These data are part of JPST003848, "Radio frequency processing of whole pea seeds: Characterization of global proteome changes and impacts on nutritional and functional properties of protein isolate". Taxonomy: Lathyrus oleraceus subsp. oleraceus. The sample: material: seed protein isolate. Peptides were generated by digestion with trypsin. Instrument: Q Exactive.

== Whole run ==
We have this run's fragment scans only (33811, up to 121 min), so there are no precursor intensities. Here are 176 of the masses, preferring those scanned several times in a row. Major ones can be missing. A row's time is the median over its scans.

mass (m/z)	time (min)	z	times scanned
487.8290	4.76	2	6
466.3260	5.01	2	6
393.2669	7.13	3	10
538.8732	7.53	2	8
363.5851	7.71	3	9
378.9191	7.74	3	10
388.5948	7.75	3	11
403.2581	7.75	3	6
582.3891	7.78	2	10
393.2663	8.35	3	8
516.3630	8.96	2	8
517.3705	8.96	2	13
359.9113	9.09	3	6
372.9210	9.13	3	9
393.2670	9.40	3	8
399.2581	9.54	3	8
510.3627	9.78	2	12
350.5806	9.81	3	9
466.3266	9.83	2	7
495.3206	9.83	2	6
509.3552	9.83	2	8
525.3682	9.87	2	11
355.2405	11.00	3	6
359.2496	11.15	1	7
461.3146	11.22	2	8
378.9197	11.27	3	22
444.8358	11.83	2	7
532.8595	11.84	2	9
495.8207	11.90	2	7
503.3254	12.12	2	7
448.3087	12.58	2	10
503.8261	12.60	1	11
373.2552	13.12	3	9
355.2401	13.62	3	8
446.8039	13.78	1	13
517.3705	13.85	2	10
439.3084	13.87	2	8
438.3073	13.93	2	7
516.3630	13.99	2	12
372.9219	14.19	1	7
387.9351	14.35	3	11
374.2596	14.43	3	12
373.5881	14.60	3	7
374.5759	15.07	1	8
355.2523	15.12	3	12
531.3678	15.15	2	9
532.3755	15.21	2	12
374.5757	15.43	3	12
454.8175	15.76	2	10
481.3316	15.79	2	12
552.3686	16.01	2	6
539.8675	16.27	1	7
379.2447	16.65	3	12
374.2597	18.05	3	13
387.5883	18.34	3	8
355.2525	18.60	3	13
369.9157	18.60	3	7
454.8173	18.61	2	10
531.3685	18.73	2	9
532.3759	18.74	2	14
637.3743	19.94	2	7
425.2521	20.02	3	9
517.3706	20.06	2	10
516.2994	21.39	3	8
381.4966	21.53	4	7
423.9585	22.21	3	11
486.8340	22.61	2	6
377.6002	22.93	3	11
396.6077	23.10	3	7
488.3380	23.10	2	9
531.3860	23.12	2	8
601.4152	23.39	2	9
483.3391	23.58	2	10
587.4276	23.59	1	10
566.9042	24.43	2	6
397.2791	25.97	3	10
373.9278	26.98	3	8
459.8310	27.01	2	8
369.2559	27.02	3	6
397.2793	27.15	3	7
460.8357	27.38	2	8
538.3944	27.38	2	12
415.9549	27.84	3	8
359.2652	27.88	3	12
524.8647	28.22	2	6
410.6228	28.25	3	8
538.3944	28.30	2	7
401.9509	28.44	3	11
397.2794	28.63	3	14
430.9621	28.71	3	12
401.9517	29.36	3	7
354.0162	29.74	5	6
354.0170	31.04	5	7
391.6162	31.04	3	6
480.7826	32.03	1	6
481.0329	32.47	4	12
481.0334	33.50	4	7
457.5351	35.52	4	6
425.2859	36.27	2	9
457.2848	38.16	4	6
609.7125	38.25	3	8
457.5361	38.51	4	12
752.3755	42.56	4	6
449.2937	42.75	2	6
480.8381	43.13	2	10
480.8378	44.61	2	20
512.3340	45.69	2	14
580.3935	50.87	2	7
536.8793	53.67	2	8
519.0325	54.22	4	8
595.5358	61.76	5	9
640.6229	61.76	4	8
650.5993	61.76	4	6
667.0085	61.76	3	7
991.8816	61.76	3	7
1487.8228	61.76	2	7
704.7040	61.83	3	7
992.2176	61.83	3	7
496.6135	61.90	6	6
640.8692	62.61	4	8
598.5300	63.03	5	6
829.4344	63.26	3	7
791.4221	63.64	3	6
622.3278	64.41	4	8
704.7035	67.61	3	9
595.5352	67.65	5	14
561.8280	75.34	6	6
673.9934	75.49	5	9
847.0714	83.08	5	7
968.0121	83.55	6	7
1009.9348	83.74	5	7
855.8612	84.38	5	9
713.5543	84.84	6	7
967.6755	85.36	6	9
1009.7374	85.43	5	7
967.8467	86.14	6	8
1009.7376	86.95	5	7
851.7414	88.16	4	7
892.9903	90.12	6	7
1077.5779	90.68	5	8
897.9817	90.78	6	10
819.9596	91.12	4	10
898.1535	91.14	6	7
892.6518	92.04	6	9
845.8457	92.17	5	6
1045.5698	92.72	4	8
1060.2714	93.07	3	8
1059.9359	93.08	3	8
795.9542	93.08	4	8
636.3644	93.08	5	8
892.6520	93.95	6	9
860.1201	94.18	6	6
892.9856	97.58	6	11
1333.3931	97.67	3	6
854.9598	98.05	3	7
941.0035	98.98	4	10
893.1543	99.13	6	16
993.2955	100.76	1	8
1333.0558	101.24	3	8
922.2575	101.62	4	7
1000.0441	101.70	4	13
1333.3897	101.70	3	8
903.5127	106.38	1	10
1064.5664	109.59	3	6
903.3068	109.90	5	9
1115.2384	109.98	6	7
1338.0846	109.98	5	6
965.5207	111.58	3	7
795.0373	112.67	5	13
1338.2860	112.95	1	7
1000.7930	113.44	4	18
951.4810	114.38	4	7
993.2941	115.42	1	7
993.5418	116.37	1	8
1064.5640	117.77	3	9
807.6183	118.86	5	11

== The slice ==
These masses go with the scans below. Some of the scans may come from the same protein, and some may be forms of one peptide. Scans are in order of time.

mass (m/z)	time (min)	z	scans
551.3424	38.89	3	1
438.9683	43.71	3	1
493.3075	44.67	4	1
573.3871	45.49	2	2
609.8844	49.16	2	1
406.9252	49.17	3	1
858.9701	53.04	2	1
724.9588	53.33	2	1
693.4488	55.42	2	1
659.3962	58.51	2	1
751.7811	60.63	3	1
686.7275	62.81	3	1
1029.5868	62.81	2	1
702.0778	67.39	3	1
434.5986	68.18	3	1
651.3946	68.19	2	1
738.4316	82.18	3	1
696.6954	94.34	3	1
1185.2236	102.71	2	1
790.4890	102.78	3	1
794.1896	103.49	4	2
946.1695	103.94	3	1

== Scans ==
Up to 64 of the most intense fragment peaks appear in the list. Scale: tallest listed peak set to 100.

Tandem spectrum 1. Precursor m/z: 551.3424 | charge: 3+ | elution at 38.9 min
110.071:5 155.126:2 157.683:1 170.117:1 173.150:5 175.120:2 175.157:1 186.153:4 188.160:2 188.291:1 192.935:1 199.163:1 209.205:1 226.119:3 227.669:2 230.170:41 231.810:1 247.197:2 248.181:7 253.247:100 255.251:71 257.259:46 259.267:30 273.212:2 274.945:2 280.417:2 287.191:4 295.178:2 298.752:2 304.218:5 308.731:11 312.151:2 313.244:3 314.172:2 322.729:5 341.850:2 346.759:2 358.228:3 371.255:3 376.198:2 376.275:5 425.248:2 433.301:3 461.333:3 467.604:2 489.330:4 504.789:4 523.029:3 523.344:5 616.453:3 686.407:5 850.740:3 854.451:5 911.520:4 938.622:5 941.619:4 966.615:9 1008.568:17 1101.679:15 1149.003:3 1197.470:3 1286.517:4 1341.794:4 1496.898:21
Best hit: [+229.1629]-GK[+229.1629]PPQYFK[+229.1629]
Certainty: high, 90%
Peak labels: 376.275 y1, 523.344 y2, 686.407 y3, 911.520 y5, 1008.568 y6, 504.789 y6^2, 287.191 b1, 322.729 b2^2, 371.255 b3^2, 966.615 b5, 616.453 a2, 938.622 a5, 230.170 tag ion

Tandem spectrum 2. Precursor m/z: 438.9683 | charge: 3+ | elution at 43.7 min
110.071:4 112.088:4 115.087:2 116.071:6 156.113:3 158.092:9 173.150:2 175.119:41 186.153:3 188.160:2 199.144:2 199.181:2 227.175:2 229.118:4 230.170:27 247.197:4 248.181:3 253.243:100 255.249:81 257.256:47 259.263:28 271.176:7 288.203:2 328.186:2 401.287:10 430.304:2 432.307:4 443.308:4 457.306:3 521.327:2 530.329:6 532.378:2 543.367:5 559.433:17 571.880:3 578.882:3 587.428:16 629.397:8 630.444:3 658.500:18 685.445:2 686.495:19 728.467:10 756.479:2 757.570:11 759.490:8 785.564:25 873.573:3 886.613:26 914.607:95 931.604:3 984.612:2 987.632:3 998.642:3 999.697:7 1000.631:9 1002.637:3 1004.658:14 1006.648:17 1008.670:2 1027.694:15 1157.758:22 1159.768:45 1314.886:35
Best hit: [+229.1629]-K[+229.1629]VVEILR
Certainty: very high, 99%
Peak labels: 175.119 y1, 288.203 y2, 401.287 y3, 530.329 y4, 629.397 y5, 728.467 y6, 587.428 b1, 686.495 b2, 785.564 b3, 914.607 b4, 1027.694 b5, 158.092 y1-NH3, 271.176 y2-NH3, 559.433 a1, 658.500 a2, 757.570 a3, 886.613 a4, 999.697 a5, 1314.886 prec, 328.186 internal VVE, 112.088 immonium R-NH3, 230.170 tag ion

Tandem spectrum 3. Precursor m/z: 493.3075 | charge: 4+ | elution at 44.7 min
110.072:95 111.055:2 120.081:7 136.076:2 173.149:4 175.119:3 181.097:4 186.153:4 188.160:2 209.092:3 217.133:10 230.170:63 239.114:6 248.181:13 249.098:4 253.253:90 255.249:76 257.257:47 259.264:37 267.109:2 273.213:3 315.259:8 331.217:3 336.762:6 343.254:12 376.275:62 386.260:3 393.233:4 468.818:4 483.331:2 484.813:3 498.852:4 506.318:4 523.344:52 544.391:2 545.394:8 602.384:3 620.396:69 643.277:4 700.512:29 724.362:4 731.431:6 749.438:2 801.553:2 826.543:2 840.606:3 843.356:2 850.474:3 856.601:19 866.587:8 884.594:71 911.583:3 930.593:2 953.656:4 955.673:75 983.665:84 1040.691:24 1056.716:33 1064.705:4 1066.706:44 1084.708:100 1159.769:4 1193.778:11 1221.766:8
Best hit: [+229.1629]-IK[+229.1629]PSVTHEPFK[+229.1629]
Certainty: very high, 99%
Peak labels: 376.275 y1, 523.344 y2, 620.396 y3, 749.438 y4, 343.254 b1, 700.512 b2, 884.594 b4, 983.665 b5, 1084.708 b6, 1221.766 b7, 506.318 y2-NH3, 731.431 y4-H2O, 866.587 b4-H2O, 483.331 b5-H2O^2, 1066.706 b6-H2O, 602.384 b7-H2O^2, 315.259 a1, 856.601 a4, 955.673 a5, 1056.716 a6, 1193.778 a7, 239.114 internal TH, 249.098 internal HE-H2O, 267.109 internal HE, 110.072 immonium H, 120.081 immonium F, 230.170 tag ion

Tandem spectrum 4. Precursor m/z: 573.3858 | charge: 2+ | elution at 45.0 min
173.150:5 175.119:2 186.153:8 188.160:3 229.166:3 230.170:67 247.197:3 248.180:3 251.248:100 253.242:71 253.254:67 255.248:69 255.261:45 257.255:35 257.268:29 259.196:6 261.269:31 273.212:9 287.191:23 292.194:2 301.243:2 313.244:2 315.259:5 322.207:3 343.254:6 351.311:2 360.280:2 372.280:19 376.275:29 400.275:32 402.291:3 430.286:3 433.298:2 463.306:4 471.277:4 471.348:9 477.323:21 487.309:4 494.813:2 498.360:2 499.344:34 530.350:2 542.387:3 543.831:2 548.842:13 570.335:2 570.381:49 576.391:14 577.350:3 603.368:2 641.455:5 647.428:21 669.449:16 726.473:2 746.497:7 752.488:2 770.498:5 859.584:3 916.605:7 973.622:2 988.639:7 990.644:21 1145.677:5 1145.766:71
Best hit: [+229.1629]-GLVAVTK[+229.1629]
Certainty: very high, 99%
Peak labels: 376.275 y1, 477.323 y2, 576.391 y3, 647.428 y4, 746.497 y5, 859.584 y6, 287.191 b1, 400.275 b2, 499.344 b3, 570.381 b4, 669.449 b5, 770.498 b6, 752.488 b6-H2O, 259.196 a1, 372.280 a2, 471.348 a3, 542.387 a4, 641.455 a5, 1145.766 prec, 230.170 tag ion

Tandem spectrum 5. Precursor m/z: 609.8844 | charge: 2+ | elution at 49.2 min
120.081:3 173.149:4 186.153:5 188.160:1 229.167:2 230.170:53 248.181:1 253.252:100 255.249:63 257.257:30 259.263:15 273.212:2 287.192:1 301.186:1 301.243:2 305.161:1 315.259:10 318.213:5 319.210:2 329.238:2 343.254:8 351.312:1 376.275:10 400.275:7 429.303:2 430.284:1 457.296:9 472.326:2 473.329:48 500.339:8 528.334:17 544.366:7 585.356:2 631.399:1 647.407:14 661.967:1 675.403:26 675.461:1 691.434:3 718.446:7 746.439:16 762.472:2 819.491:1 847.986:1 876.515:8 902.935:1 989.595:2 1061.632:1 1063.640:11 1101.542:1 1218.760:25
Best hit: [+229.1629]-LGGAFAPK[+229.1629]
Certainty: very high, 99%
Peak labels: 376.275 y1, 473.329 y2, 544.366 y3, 691.434 y4, 762.472 y5, 819.491 y6, 876.515 y7, 343.254 b1, 400.275 b2, 457.296 b3, 528.334 b4, 675.403 b5, 746.439 b6, 315.259 a1, 429.303 a3, 500.339 a4, 647.407 a5, 718.446 a6, 1218.760 prec, 120.081 immonium F, 230.170 tag ion

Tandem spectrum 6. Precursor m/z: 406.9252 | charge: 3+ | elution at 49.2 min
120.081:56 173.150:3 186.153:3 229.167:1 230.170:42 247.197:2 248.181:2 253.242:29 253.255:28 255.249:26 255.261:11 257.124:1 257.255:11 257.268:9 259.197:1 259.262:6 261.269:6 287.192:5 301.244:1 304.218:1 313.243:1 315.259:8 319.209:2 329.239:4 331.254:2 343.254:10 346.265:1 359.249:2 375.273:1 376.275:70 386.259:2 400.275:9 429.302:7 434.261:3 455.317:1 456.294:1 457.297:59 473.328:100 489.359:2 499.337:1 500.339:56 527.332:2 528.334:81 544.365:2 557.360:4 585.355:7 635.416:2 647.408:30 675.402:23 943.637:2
Same neutral mass as scan 5, at another charge and at about the same time. The peaks in common include that scan's b1, b2, b3, b4, b5, y1, y2 and y3.
Best hit: [+229.1629]-LGGAFAPK[+229.1629]
Certainty: very high, 99%
Peak labels: 376.275 y1, 473.328 y2, 544.365 y3, 343.254 b1, 400.275 b2, 457.297 b3, 528.334 b4, 675.402 b5, 359.249 y1-NH3, 455.317 y2-H2O, 315.259 a1, 429.302 a3, 500.339 a4, 647.408 a5, 120.081 immonium F, 230.170 tag ion

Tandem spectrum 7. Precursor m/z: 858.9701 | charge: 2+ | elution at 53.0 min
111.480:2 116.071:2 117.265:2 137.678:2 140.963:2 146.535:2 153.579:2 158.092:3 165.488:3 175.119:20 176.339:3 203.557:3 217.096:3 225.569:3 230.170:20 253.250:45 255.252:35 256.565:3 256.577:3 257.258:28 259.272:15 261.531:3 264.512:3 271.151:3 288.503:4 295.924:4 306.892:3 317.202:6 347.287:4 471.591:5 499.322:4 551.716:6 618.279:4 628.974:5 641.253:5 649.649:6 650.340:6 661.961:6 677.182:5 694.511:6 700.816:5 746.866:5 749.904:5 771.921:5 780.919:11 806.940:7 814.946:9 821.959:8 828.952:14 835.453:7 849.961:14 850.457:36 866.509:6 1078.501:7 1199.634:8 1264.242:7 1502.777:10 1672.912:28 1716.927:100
Best hit: unassigned

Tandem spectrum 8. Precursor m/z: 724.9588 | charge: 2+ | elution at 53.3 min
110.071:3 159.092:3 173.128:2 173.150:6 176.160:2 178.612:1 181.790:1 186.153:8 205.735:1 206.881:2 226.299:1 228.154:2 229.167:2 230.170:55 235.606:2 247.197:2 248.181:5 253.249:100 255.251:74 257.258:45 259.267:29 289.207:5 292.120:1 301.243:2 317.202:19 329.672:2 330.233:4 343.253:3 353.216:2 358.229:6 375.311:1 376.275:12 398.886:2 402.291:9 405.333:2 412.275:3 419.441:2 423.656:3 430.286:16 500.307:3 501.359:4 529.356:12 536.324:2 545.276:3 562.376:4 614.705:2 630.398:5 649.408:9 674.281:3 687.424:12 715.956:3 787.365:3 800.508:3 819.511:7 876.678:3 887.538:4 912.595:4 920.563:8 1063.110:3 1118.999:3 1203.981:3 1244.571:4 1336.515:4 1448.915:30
Best hit: [+229.1629]-SLVTGISSVK[+229.1629]
Certainty: very high, 99%
Peak labels: 376.275 y1, 562.376 y3, 649.408 y4, 819.511 y6, 920.563 y7, 317.202 b1, 430.286 b2, 529.356 b3, 630.398 b4, 687.424 b5, 800.508 b6, 887.538 b7, 412.275 b2-H2O, 289.207 a1, 402.291 a2, 501.359 a3, 715.956 prec-H2O^2, 1448.915 prec, 230.170 tag ion

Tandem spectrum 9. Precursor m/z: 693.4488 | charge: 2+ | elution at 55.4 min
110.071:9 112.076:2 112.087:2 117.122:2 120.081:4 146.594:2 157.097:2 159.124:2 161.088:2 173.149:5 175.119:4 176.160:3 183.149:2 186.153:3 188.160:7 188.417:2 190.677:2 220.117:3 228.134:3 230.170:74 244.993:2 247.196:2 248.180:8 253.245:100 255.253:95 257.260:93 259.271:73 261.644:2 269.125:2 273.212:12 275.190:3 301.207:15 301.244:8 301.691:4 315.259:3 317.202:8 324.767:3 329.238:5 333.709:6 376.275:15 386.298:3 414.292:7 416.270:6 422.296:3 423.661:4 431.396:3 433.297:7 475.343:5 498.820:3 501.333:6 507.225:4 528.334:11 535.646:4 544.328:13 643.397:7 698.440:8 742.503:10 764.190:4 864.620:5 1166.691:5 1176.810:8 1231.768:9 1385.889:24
Best hit: [+229.1629]-ALNLGVNVK[+229.1629]
Certainty: high, 90%
Peak labels: 376.275 y1, 475.343 y2, 301.207 b1, 414.292 b2, 528.334 b3, 698.440 b5, 273.212 a1, 386.298 a2, 1385.889 prec, 230.170 tag ion

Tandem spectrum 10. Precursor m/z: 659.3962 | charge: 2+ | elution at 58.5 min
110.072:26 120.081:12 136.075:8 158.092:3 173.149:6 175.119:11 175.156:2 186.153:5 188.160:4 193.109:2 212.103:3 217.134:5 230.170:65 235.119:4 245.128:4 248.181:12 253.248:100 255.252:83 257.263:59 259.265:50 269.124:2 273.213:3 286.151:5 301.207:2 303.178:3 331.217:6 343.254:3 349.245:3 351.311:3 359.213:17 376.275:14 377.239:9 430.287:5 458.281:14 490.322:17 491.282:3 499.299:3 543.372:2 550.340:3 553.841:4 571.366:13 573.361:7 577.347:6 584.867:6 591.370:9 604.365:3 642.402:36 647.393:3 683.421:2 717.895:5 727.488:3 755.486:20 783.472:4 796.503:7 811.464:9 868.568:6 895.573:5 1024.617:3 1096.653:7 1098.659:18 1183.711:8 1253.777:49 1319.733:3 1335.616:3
Best hit: [+229.1629]-EVIAILM[+15.9949]QR
Certainty: high, 90%
Peak labels: 175.119 y1, 303.178 y2, 359.213 b1, 458.281 b2, 571.366 b3, 642.402 b4, 755.486 b5, 868.568 b6, 158.092 y1-NH3, 286.151 y2-NH3, 499.299 y4-CH4SO, 683.421 y6-CH4SO, 796.503 y7-CH4SO, 895.573 y8-CH4SO, 331.217 a1, 430.287 a2, 543.372 a3, 727.488 a5, 230.170 tag ion

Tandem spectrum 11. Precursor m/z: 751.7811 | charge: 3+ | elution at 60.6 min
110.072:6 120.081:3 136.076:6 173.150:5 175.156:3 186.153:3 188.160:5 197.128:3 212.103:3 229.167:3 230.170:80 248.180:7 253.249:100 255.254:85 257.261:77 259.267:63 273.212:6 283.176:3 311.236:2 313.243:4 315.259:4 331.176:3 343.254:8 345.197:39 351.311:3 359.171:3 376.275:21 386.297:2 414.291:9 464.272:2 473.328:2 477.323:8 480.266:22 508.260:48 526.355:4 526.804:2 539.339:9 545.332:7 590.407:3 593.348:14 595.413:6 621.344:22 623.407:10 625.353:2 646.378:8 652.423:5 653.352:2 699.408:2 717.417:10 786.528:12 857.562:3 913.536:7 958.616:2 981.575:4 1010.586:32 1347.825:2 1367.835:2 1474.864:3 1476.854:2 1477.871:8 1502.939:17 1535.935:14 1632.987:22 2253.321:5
Best hit: [+229.1629]-DYIPPAK[+229.1629]PGGFLYK[+229.1629]
Certainty: very high, 99%
Peak labels: 376.275 y1, 539.339 y2, 652.423 y3, 913.536 y6, 1010.586 y7, 1367.835 y8, 1535.935 y10, 1632.987 y11, 345.197 b1, 508.260 b2, 621.344 b3, 699.408 b9^2, 480.266 a2, 593.348 a3, 2253.321 prec, 212.103 internal PGG, 359.171 internal PGGF, 526.355 internal PAK[+229.1629], 623.407 internal PPAK[+229.1629], 120.081 immonium F, 136.076 immonium Y, 230.170 tag ion

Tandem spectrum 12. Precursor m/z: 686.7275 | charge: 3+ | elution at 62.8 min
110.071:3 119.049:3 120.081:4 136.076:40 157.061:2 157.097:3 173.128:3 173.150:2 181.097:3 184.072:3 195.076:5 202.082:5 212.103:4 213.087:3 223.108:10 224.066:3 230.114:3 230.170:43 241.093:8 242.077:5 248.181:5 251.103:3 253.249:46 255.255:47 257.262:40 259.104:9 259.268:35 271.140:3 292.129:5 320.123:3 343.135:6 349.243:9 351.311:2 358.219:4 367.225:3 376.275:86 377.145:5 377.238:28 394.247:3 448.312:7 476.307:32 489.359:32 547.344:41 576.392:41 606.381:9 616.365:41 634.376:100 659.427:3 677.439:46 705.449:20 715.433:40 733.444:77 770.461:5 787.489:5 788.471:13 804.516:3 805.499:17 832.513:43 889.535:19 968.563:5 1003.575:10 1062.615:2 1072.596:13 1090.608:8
Best hit: [+229.1629]-FVASVVGNSYQTSIK[+229.1629]
Certainty: very high, 99%
Peak labels: 376.275 y1, 489.359 y2, 576.392 y3, 677.439 y4, 805.499 y5, 968.563 y6, 377.238 b1, 476.307 b2, 547.344 b3, 634.376 b4, 733.444 b5, 832.513 b6, 889.535 b7, 1003.575 b8, 1090.608 b9, 659.427 y4-H2O, 787.489 y5-H2O, 788.471 y5-NH3, 394.247 y5-H2O^2, 616.365 b4-H2O, 715.433 b5-H2O, 1072.596 b9-H2O, 349.243 a1, 448.312 a2, 606.381 a4, 705.449 a5, 804.516 a6, 1062.615 a9, 157.097 internal VG, 184.072 internal NS-H2O, 202.082 internal NS, 212.103 internal QT-H2O, 223.108 internal SY-CO, 230.114 internal QT, 241.093 internal GNS-H2O, 251.103 internal SY, 259.104 internal GNS, 271.140 internal VGN, 292.129 internal YQ, 120.081 immonium F, 136.076 immonium Y, 230.170 tag ion

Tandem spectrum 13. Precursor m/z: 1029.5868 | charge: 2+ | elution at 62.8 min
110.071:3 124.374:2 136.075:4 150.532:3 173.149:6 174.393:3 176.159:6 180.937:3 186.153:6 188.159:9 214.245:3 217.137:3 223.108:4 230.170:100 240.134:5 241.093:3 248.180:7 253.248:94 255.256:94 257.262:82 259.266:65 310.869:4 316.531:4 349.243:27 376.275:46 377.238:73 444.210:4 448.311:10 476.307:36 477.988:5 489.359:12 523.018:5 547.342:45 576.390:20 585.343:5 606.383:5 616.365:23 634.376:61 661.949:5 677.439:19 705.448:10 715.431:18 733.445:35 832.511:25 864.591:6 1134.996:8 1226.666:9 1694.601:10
The same neutral mass as scan 12, at another charge and at about the same time. Shared peaks include that scan's b3, b4, b5, b6, y1, y2, y3 and y4.
Best hit: [+229.1629]-FVASVVGNSYQTSIK[+229.1629]
Certainty: very high, 99%
Peak labels: 376.275 y1, 489.359 y2, 576.390 y3, 677.439 y4, 1226.666 y9, 377.238 b1, 476.307 b2, 547.342 b3, 634.376 b4, 733.445 b5, 832.511 b6, 616.365 b4-H2O, 715.431 b5-H2O, 349.243 a1, 448.311 a2, 606.383 a4, 705.448 a5, 136.075 immonium Y, 230.170 tag ion

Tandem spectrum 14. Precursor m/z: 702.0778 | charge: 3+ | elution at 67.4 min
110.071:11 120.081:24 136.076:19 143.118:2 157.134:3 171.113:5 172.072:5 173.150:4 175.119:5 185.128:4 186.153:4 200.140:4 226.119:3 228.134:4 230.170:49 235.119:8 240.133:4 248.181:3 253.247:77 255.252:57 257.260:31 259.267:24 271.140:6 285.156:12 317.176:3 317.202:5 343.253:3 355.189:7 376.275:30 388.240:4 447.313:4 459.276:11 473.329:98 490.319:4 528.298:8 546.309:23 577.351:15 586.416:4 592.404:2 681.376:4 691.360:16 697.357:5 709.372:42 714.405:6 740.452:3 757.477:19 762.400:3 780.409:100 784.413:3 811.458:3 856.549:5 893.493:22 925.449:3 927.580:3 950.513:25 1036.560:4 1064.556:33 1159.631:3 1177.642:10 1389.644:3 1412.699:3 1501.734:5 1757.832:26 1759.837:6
Best hit: [+229.1629]-SAASYALGNIAVGNLPK[+229.1629]
Certainty: very high, 99%
Peak labels: 376.275 y1, 473.329 y2, 586.416 y3, 757.477 y5, 856.549 y6, 927.580 y7, 317.202 b1, 388.240 b2, 459.276 b3, 546.309 b4, 709.372 b5, 780.409 b6, 893.493 b7, 950.513 b8, 1064.556 b9, 1177.642 b10, 740.452 y5-NH3, 528.298 b4-H2O, 691.360 b5-H2O, 762.400 b6-H2O, 1159.631 b10-H2O, 681.376 a5, 1036.560 a9, 143.118 internal LG-CO, 157.134 internal AL-CO, 171.113 internal LG, 172.072 internal GN, 185.128 internal AL, 200.140 internal NI-CO, 228.134 internal NI, 271.140 internal VGN, 285.156 internal LGN, 136.076 immonium Y, 230.170 tag ion

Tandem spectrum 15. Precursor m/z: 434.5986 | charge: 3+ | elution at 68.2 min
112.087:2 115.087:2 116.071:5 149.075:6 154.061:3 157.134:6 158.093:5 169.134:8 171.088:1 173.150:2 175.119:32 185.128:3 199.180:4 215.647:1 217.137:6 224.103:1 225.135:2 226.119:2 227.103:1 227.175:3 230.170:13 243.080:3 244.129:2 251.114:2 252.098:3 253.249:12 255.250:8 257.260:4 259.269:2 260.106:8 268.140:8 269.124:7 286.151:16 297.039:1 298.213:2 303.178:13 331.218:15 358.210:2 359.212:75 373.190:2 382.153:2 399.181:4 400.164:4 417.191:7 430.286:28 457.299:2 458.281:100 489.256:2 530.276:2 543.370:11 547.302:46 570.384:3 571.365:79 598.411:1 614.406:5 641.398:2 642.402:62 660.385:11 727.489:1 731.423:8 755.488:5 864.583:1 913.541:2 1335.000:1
Compared with scan 10, this peptide measures about 16.00 Da lighter. The peaks in common include that scan's b1, b2, b3, b4, b5, y1 and y2.
Best hit: [+229.1629]-EVIAILMQR
Certainty: very high, 99%
Peak labels: 175.119 y1, 303.178 y2, 547.302 y4, 660.385 y5, 731.423 y6, 359.212 b1, 458.281 b2, 571.365 b3, 642.402 b4, 755.488 b5, 158.093 y1-NH3, 286.151 y2-NH3, 417.191 y3-NH3, 530.276 y4-NH3, 331.218 a1, 430.286 a2, 543.370 a3, 614.406 a4, 727.489 a5, 157.134 internal IA-CO, 185.128 internal IA, 199.180 internal IL-CO, 227.175 internal IL, 260.106 internal MQ, 298.213 internal IAI, 373.190 internal LMQ, 112.087 immonium R-NH3, 230.170 tag ion

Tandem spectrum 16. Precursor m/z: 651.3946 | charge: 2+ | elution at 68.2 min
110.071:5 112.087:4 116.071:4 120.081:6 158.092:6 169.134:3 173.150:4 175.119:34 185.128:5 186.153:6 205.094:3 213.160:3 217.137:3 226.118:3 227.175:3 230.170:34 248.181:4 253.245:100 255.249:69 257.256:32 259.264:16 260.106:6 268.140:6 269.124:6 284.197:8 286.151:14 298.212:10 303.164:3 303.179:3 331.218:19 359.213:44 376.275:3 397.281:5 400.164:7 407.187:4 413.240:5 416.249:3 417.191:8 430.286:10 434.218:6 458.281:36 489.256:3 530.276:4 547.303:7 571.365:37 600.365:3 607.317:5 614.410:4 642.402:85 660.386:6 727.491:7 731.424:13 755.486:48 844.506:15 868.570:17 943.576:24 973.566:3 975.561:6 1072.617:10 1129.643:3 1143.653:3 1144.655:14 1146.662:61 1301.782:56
Same neutral mass as scan 15, in a different charge state and at about the same time. The peaks in common include that scan's b3, b4, b5, y1, y2, y4, y5 and y6.
Best hit: [+229.1629]-EVIAILMQR
Certainty: very high, 99%
Peak labels: 175.119 y1, 303.179 y2, 434.218 y3, 547.303 y4, 660.386 y5, 731.424 y6, 844.506 y7, 943.576 y8, 359.213 b1, 458.281 b2, 571.365 b3, 642.402 b4, 755.486 b5, 868.570 b6, 158.092 y1-NH3, 286.151 y2-NH3, 417.191 y3-NH3, 530.276 y4-NH3, 331.218 a1, 430.286 a2, 614.410 a4, 727.491 a5, 1301.782 prec, 185.128 internal IA, 213.160 internal VI, 227.175 internal IL, 260.106 internal MQ, 284.197 internal VIA, 298.212 internal IAI, 397.281 internal VIAI, 112.087 immonium R-NH3, 230.170 tag ion

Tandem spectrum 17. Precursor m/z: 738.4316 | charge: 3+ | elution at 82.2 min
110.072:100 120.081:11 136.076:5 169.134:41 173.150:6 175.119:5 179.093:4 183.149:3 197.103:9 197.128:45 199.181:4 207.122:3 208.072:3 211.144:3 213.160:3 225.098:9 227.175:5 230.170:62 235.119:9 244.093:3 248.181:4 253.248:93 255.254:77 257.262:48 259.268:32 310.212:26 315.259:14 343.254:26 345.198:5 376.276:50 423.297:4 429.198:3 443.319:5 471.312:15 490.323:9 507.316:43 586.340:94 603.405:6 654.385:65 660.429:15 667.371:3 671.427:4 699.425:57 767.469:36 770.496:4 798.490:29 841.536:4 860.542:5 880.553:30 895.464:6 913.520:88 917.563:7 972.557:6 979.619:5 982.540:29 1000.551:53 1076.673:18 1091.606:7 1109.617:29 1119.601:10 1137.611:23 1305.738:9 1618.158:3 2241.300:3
Best hit: [+229.1629]-LQDLVDSHPVLLFMK[+229.1629]
Certainty: very high, 99%
Peak labels: 376.276 y1, 507.316 y2, 654.385 y3, 767.469 y4, 880.553 y5, 979.619 y6, 1076.673 y7, 343.254 b1, 471.312 b2, 586.340 b3, 699.425 b4, 798.490 b5, 913.520 b6, 1000.551 b7, 1137.611 b8, 667.371 b10^2, 982.540 b7-H2O, 1119.601 b8-H2O, 315.259 a1, 443.319 a2, 671.427 a4, 770.496 a5, 972.557 a7, 1109.617 a8, 169.134 internal PV-CO, 197.103 internal SH-CO, 197.128 internal PV, 199.181 internal LL-CO, 213.160 internal LV, 225.098 internal SH, 227.175 internal LL, 235.119 internal HP, 244.093 internal QD, 310.212 internal PVL, 423.297 internal PVLL, 110.072 immonium H, 120.081 immonium F, 230.170 tag ion

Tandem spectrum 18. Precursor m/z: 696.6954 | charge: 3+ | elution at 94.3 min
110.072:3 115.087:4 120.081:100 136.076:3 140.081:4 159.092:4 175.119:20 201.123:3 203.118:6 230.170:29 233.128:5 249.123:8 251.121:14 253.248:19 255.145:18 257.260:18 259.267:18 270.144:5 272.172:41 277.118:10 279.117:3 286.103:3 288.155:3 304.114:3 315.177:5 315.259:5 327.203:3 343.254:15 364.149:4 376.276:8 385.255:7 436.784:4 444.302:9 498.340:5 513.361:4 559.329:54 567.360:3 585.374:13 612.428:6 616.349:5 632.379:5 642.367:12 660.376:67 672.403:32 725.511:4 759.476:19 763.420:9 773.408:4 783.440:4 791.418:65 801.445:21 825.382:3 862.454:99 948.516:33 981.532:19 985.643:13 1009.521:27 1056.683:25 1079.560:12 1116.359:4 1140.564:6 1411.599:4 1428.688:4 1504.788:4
Best hit: [+229.1629]-ITDTMAFMFESSLIPR
Certainty: very high, 99%
Peak labels: 175.119 y1, 272.172 y2, 385.255 y3, 498.340 y4, 585.374 y5, 672.403 y6, 801.445 y7, 948.516 y8, 1079.560 y9, 1428.688 y12, 343.254 b1, 444.302 b2, 559.329 b3, 660.376 b4, 791.418 b5, 862.454 b6, 1009.521 b7, 1140.564 b8, 255.145 y2-NH3, 567.360 y5-H2O, 783.440 y7-H2O, 642.367 b4-H2O, 773.408 b5-H2O, 315.259 a1, 632.379 a4, 763.420 a5, 981.532 a7, 201.123 internal SL, 249.123 internal FE-CO, 251.121 internal FM-CO, 270.144 internal SSL-H2O, 277.118 internal FE, 279.117 internal FM, 286.103 internal ESS-H2O, 288.155 internal SSL, 304.114 internal ESS, 364.149 internal FES, 120.081 immonium F, 230.170 tag ion

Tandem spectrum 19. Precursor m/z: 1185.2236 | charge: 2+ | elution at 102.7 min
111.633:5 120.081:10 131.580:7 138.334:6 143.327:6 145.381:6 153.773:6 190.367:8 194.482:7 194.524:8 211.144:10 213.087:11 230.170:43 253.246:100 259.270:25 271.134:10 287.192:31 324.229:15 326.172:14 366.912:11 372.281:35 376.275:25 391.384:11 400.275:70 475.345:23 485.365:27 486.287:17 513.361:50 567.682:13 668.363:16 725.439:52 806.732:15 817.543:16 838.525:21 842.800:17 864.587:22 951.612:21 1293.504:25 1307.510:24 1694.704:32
Best hit: [+229.1629]-GLLPDLLPLLYDQTIVK[+229.1629]
Certainty: very high, 99%
Peak labels: 376.275 y1, 475.345 y2, 817.543 y5, 287.192 b1, 400.275 b2, 513.361 b3, 725.439 b5, 838.525 b6, 951.612 b7, 372.281 a2, 485.365 a3, 211.144 internal LP, 213.087 internal PD, 324.229 internal LLP, 326.172 internal LPD, 230.170 tag ion

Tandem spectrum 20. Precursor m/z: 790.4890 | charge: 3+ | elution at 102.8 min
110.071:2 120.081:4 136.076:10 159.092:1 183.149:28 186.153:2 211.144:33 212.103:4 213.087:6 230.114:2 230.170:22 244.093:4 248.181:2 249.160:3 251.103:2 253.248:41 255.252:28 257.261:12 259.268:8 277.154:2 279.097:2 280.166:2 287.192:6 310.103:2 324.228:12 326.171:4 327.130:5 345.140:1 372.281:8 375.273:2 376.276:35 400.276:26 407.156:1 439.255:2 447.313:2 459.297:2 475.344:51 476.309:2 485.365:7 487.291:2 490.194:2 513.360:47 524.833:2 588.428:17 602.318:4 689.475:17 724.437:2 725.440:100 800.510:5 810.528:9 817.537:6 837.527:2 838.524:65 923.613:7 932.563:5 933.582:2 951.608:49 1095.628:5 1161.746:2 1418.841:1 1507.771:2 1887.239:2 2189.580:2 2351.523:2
Same neutral mass as scan 19, at another charge and at about the same time. The peaks in common include that scan's b2, b3, b5, b6, b7, y1, y2 and y5.
Best hit: [+229.1629]-GLLPDLLPLLYDQTIVK[+229.1629]
Certainty: very high, 99%
Peak labels: 376.276 y1, 475.344 y2, 588.428 y3, 689.475 y4, 817.537 y5, 932.563 y6, 1095.628 y7, 1418.841 y10, 287.192 b1, 400.276 b2, 513.360 b3, 725.440 b5, 838.524 b6, 951.608 b7, 1161.746 b9, 800.510 y5-NH3, 372.281 a2, 485.365 a3, 810.528 a6, 923.613 a7, 183.149 internal LP-CO, 211.144 internal LP, 212.103 internal QT-H2O, 213.087 internal PD, 230.114 internal QT, 244.093 internal DQ, 249.160 internal LY-CO, 251.103 internal YD-CO, 277.154 internal LY, 279.097 internal YD, 324.228 internal LLP, 326.171 internal LPD, 327.130 internal DQT-H2O, 345.140 internal DQT, 407.156 internal YDQ, 439.255 internal LLPD, 487.291 internal PLLY, 602.318 internal PLLYD, 136.076 immonium Y, 230.170 tag ion

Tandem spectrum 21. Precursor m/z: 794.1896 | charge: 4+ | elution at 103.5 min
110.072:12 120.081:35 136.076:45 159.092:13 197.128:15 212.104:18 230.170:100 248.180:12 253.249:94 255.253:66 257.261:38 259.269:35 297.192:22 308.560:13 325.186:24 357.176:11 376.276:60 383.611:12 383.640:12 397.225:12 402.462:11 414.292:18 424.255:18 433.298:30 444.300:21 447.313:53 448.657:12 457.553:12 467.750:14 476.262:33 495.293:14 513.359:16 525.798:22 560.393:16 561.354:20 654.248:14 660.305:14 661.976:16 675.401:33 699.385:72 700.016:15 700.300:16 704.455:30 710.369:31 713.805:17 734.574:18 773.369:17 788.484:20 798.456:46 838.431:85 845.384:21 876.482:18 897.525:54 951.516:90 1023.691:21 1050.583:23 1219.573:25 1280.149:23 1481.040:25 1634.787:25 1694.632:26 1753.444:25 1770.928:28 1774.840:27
Best hit: [+229.1629]-AFFDQLVLLDSSYPGGLVAYINNAK[+229.1629]
Certainty: high, 90%
Peak labels: 376.276 y1, 447.313 y2, 561.354 y3, 675.401 y4, 788.484 y5, 710.369 b4, 838.431 b5, 951.516 b6, 1050.583 b7, 212.104 internal PGG, 325.186 internal PGGL, 357.176 internal DQL, 424.255 internal PGGLV, 495.293 internal PGGLVA, 120.081 immonium F, 136.076 immonium Y, 230.170 tag ion
Likely interfering peptide: [+229.1629]-LSPGDVVIIPAGHPVAISASSNLNLVGFGINAENNQR (5+), giving 660.305 y5, 699.385 b5, 798.456 b6, 845.384 y7, 897.525 b7

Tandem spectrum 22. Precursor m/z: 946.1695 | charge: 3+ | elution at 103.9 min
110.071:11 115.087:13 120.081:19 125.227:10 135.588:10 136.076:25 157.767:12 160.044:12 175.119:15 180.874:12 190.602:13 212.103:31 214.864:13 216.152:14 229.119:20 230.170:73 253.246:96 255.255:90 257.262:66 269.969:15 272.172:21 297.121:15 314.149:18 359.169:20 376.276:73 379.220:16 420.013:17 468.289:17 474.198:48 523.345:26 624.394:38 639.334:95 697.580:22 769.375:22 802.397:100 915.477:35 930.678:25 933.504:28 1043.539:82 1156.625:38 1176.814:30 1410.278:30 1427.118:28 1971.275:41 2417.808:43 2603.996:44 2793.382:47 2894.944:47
Best hit: [+229.1629]-FFDYIQIPNFDIAADAAATFK[+229.1629]
Certainty: low, 45%
Other possibilities: [+229.1629]-FFDYIQLPNFDIAADAAATFK[+229.1629] - low, 45%
Peak labels for the leading candidate: 376.276 y1, 523.345 y2, 624.394 y3, 639.334 b3, 802.397 b4, 915.477 b5, 1043.539 b6, 1156.625 b7, 359.169 internal PNF, 474.198 internal PNFD, 120.081 immonium F, 136.076 immonium Y, 230.170 tag ion

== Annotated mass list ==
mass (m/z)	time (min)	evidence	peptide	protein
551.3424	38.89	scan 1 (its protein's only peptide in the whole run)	[+229.1629]-GK[+229.1629]PPQYFK[+229.1629]	Signal peptide peptidase (A0A9D4WIC6) (rests on one peptide)
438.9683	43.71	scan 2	[+229.1629]-K[+229.1629]VVEILR	Monothiol glutaredoxin-S17 (A0A9D4VMA8)
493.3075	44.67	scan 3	[+229.1629]-IK[+229.1629]PSVTHEPFK[+229.1629]	Homogentisate 1,2-dioxygenase (A0A9D4XK84)
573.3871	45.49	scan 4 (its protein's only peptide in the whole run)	[+229.1629]-GLVAVTK[+229.1629]	Endoplasmic reticulum transmembrane protein (A0A9D4VGC5) (rests on one peptide)
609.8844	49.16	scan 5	[+229.1629]-LGGAFAPK[+229.1629]	40S ribosomal protein S4 (A0A9D5BD25)
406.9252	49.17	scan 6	[+229.1629]-LGGAFAPK[+229.1629]	40S ribosomal protein S4 (A0A9D5BD25)
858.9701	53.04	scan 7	unlabelled	-
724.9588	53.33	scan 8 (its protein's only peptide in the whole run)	[+229.1629]-SLVTGISSVK[+229.1629]	alpha-amylase (A0A9D5AVA4) (rests on one peptide)
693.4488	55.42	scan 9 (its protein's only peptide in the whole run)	[+229.1629]-ALNLGVNVK[+229.1629]	Plasma membrane ATPase (A0A9D4X9E1) (rests on one peptide)
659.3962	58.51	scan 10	[+229.1629]-EVIAILM[+15.9949]QR	40S ribosomal protein S4 (A0A9D5BD25)
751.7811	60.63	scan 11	[+229.1629]-DYIPPAK[+229.1629]PGGFLYK[+229.1629]	Thioredoxin-like fold domain-containing protein (A0A9D4VMF1)
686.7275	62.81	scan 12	[+229.1629]-FVASVVGNSYQTSIK[+229.1629]	Thioredoxin-like fold domain-containing protein (A0A9D4VMF1)
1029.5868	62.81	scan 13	[+229.1629]-FVASVVGNSYQTSIK[+229.1629]	Thioredoxin-like fold domain-containing protein (A0A9D4VMF1)
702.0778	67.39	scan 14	[+229.1629]-SAASYALGNIAVGNLPK[+229.1629]	Cullin-associated NEDD8-dissociated protein 1 (A0A9D4X8W1)
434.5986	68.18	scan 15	[+229.1629]-EVIAILMQR	40S ribosomal protein S4 (A0A9D5BD25)
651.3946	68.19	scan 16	[+229.1629]-EVIAILMQR	40S ribosomal protein S4 (A0A9D5BD25)
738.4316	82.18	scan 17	[+229.1629]-LQDLVDSHPVLLFMK[+229.1629]	Monothiol glutaredoxin-S17 (A0A9D4VMA8)
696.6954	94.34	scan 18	[+229.1629]-ITDTMAFMFESSLIPR	Homogentisate 1,2-dioxygenase (A0A9D4XK84)
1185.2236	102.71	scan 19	[+229.1629]-GLLPDLLPLLYDQTIVK[+229.1629]	Cullin-associated NEDD8-dissociated protein 1 (A0A9D4X8W1)
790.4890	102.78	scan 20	[+229.1629]-GLLPDLLPLLYDQTIVK[+229.1629]	Cullin-associated NEDD8-dissociated protein 1 (A0A9D4X8W1)
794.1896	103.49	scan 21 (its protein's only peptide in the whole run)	[+229.1629]-AFFDQLVLLDSSYPGGLVAYINNAK[+229.1629]	USP (rests on one peptide)
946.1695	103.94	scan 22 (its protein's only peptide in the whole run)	[+229.1629]-FFDYIQIPNFDIAADAAATFK[+229.1629] (I or L uncertain)	Uncharacterized protein (A0A9D5APK6) (rests on one peptide)

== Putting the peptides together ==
- Scans 2 and 17: 2 peptides of Monothiol glutaredoxin-S17 (KIW84_072936, A0A9D4VMA8). These scans cover residues 160-174 and 316-322 of its 490 residues.
- Scans 3 and 18: 2 peptides of Homogentisate 1,2-dioxygenase (KIW84_044122, A0A9D4XK84). These scans cover residues 68-78 and 398-413 of its 442 residues.
- Scans 5, 6, 10, 15 and 16: 2 peptides of 40S ribosomal protein S4 (KIW84_024780, A0A9D5BD25). These scans cover residues 23-30 and 60-68 of its 265 residues.
- Scans 11, 12 and 13: 2 peptides of Thioredoxin-like fold domain-containing protein (KIW84_072061, A0A9D4VMF1). These scans cover residues 28-41 and 148-162 of its 225 residues.
- Scans 14, 19 and 20: 2 peptides of Cullin-associated NEDD8-dissociated protein 1 (KIW84_040019, A0A9D4X8W1). These scans cover residues 870-886 and 1042-1058 of its 1218 residues.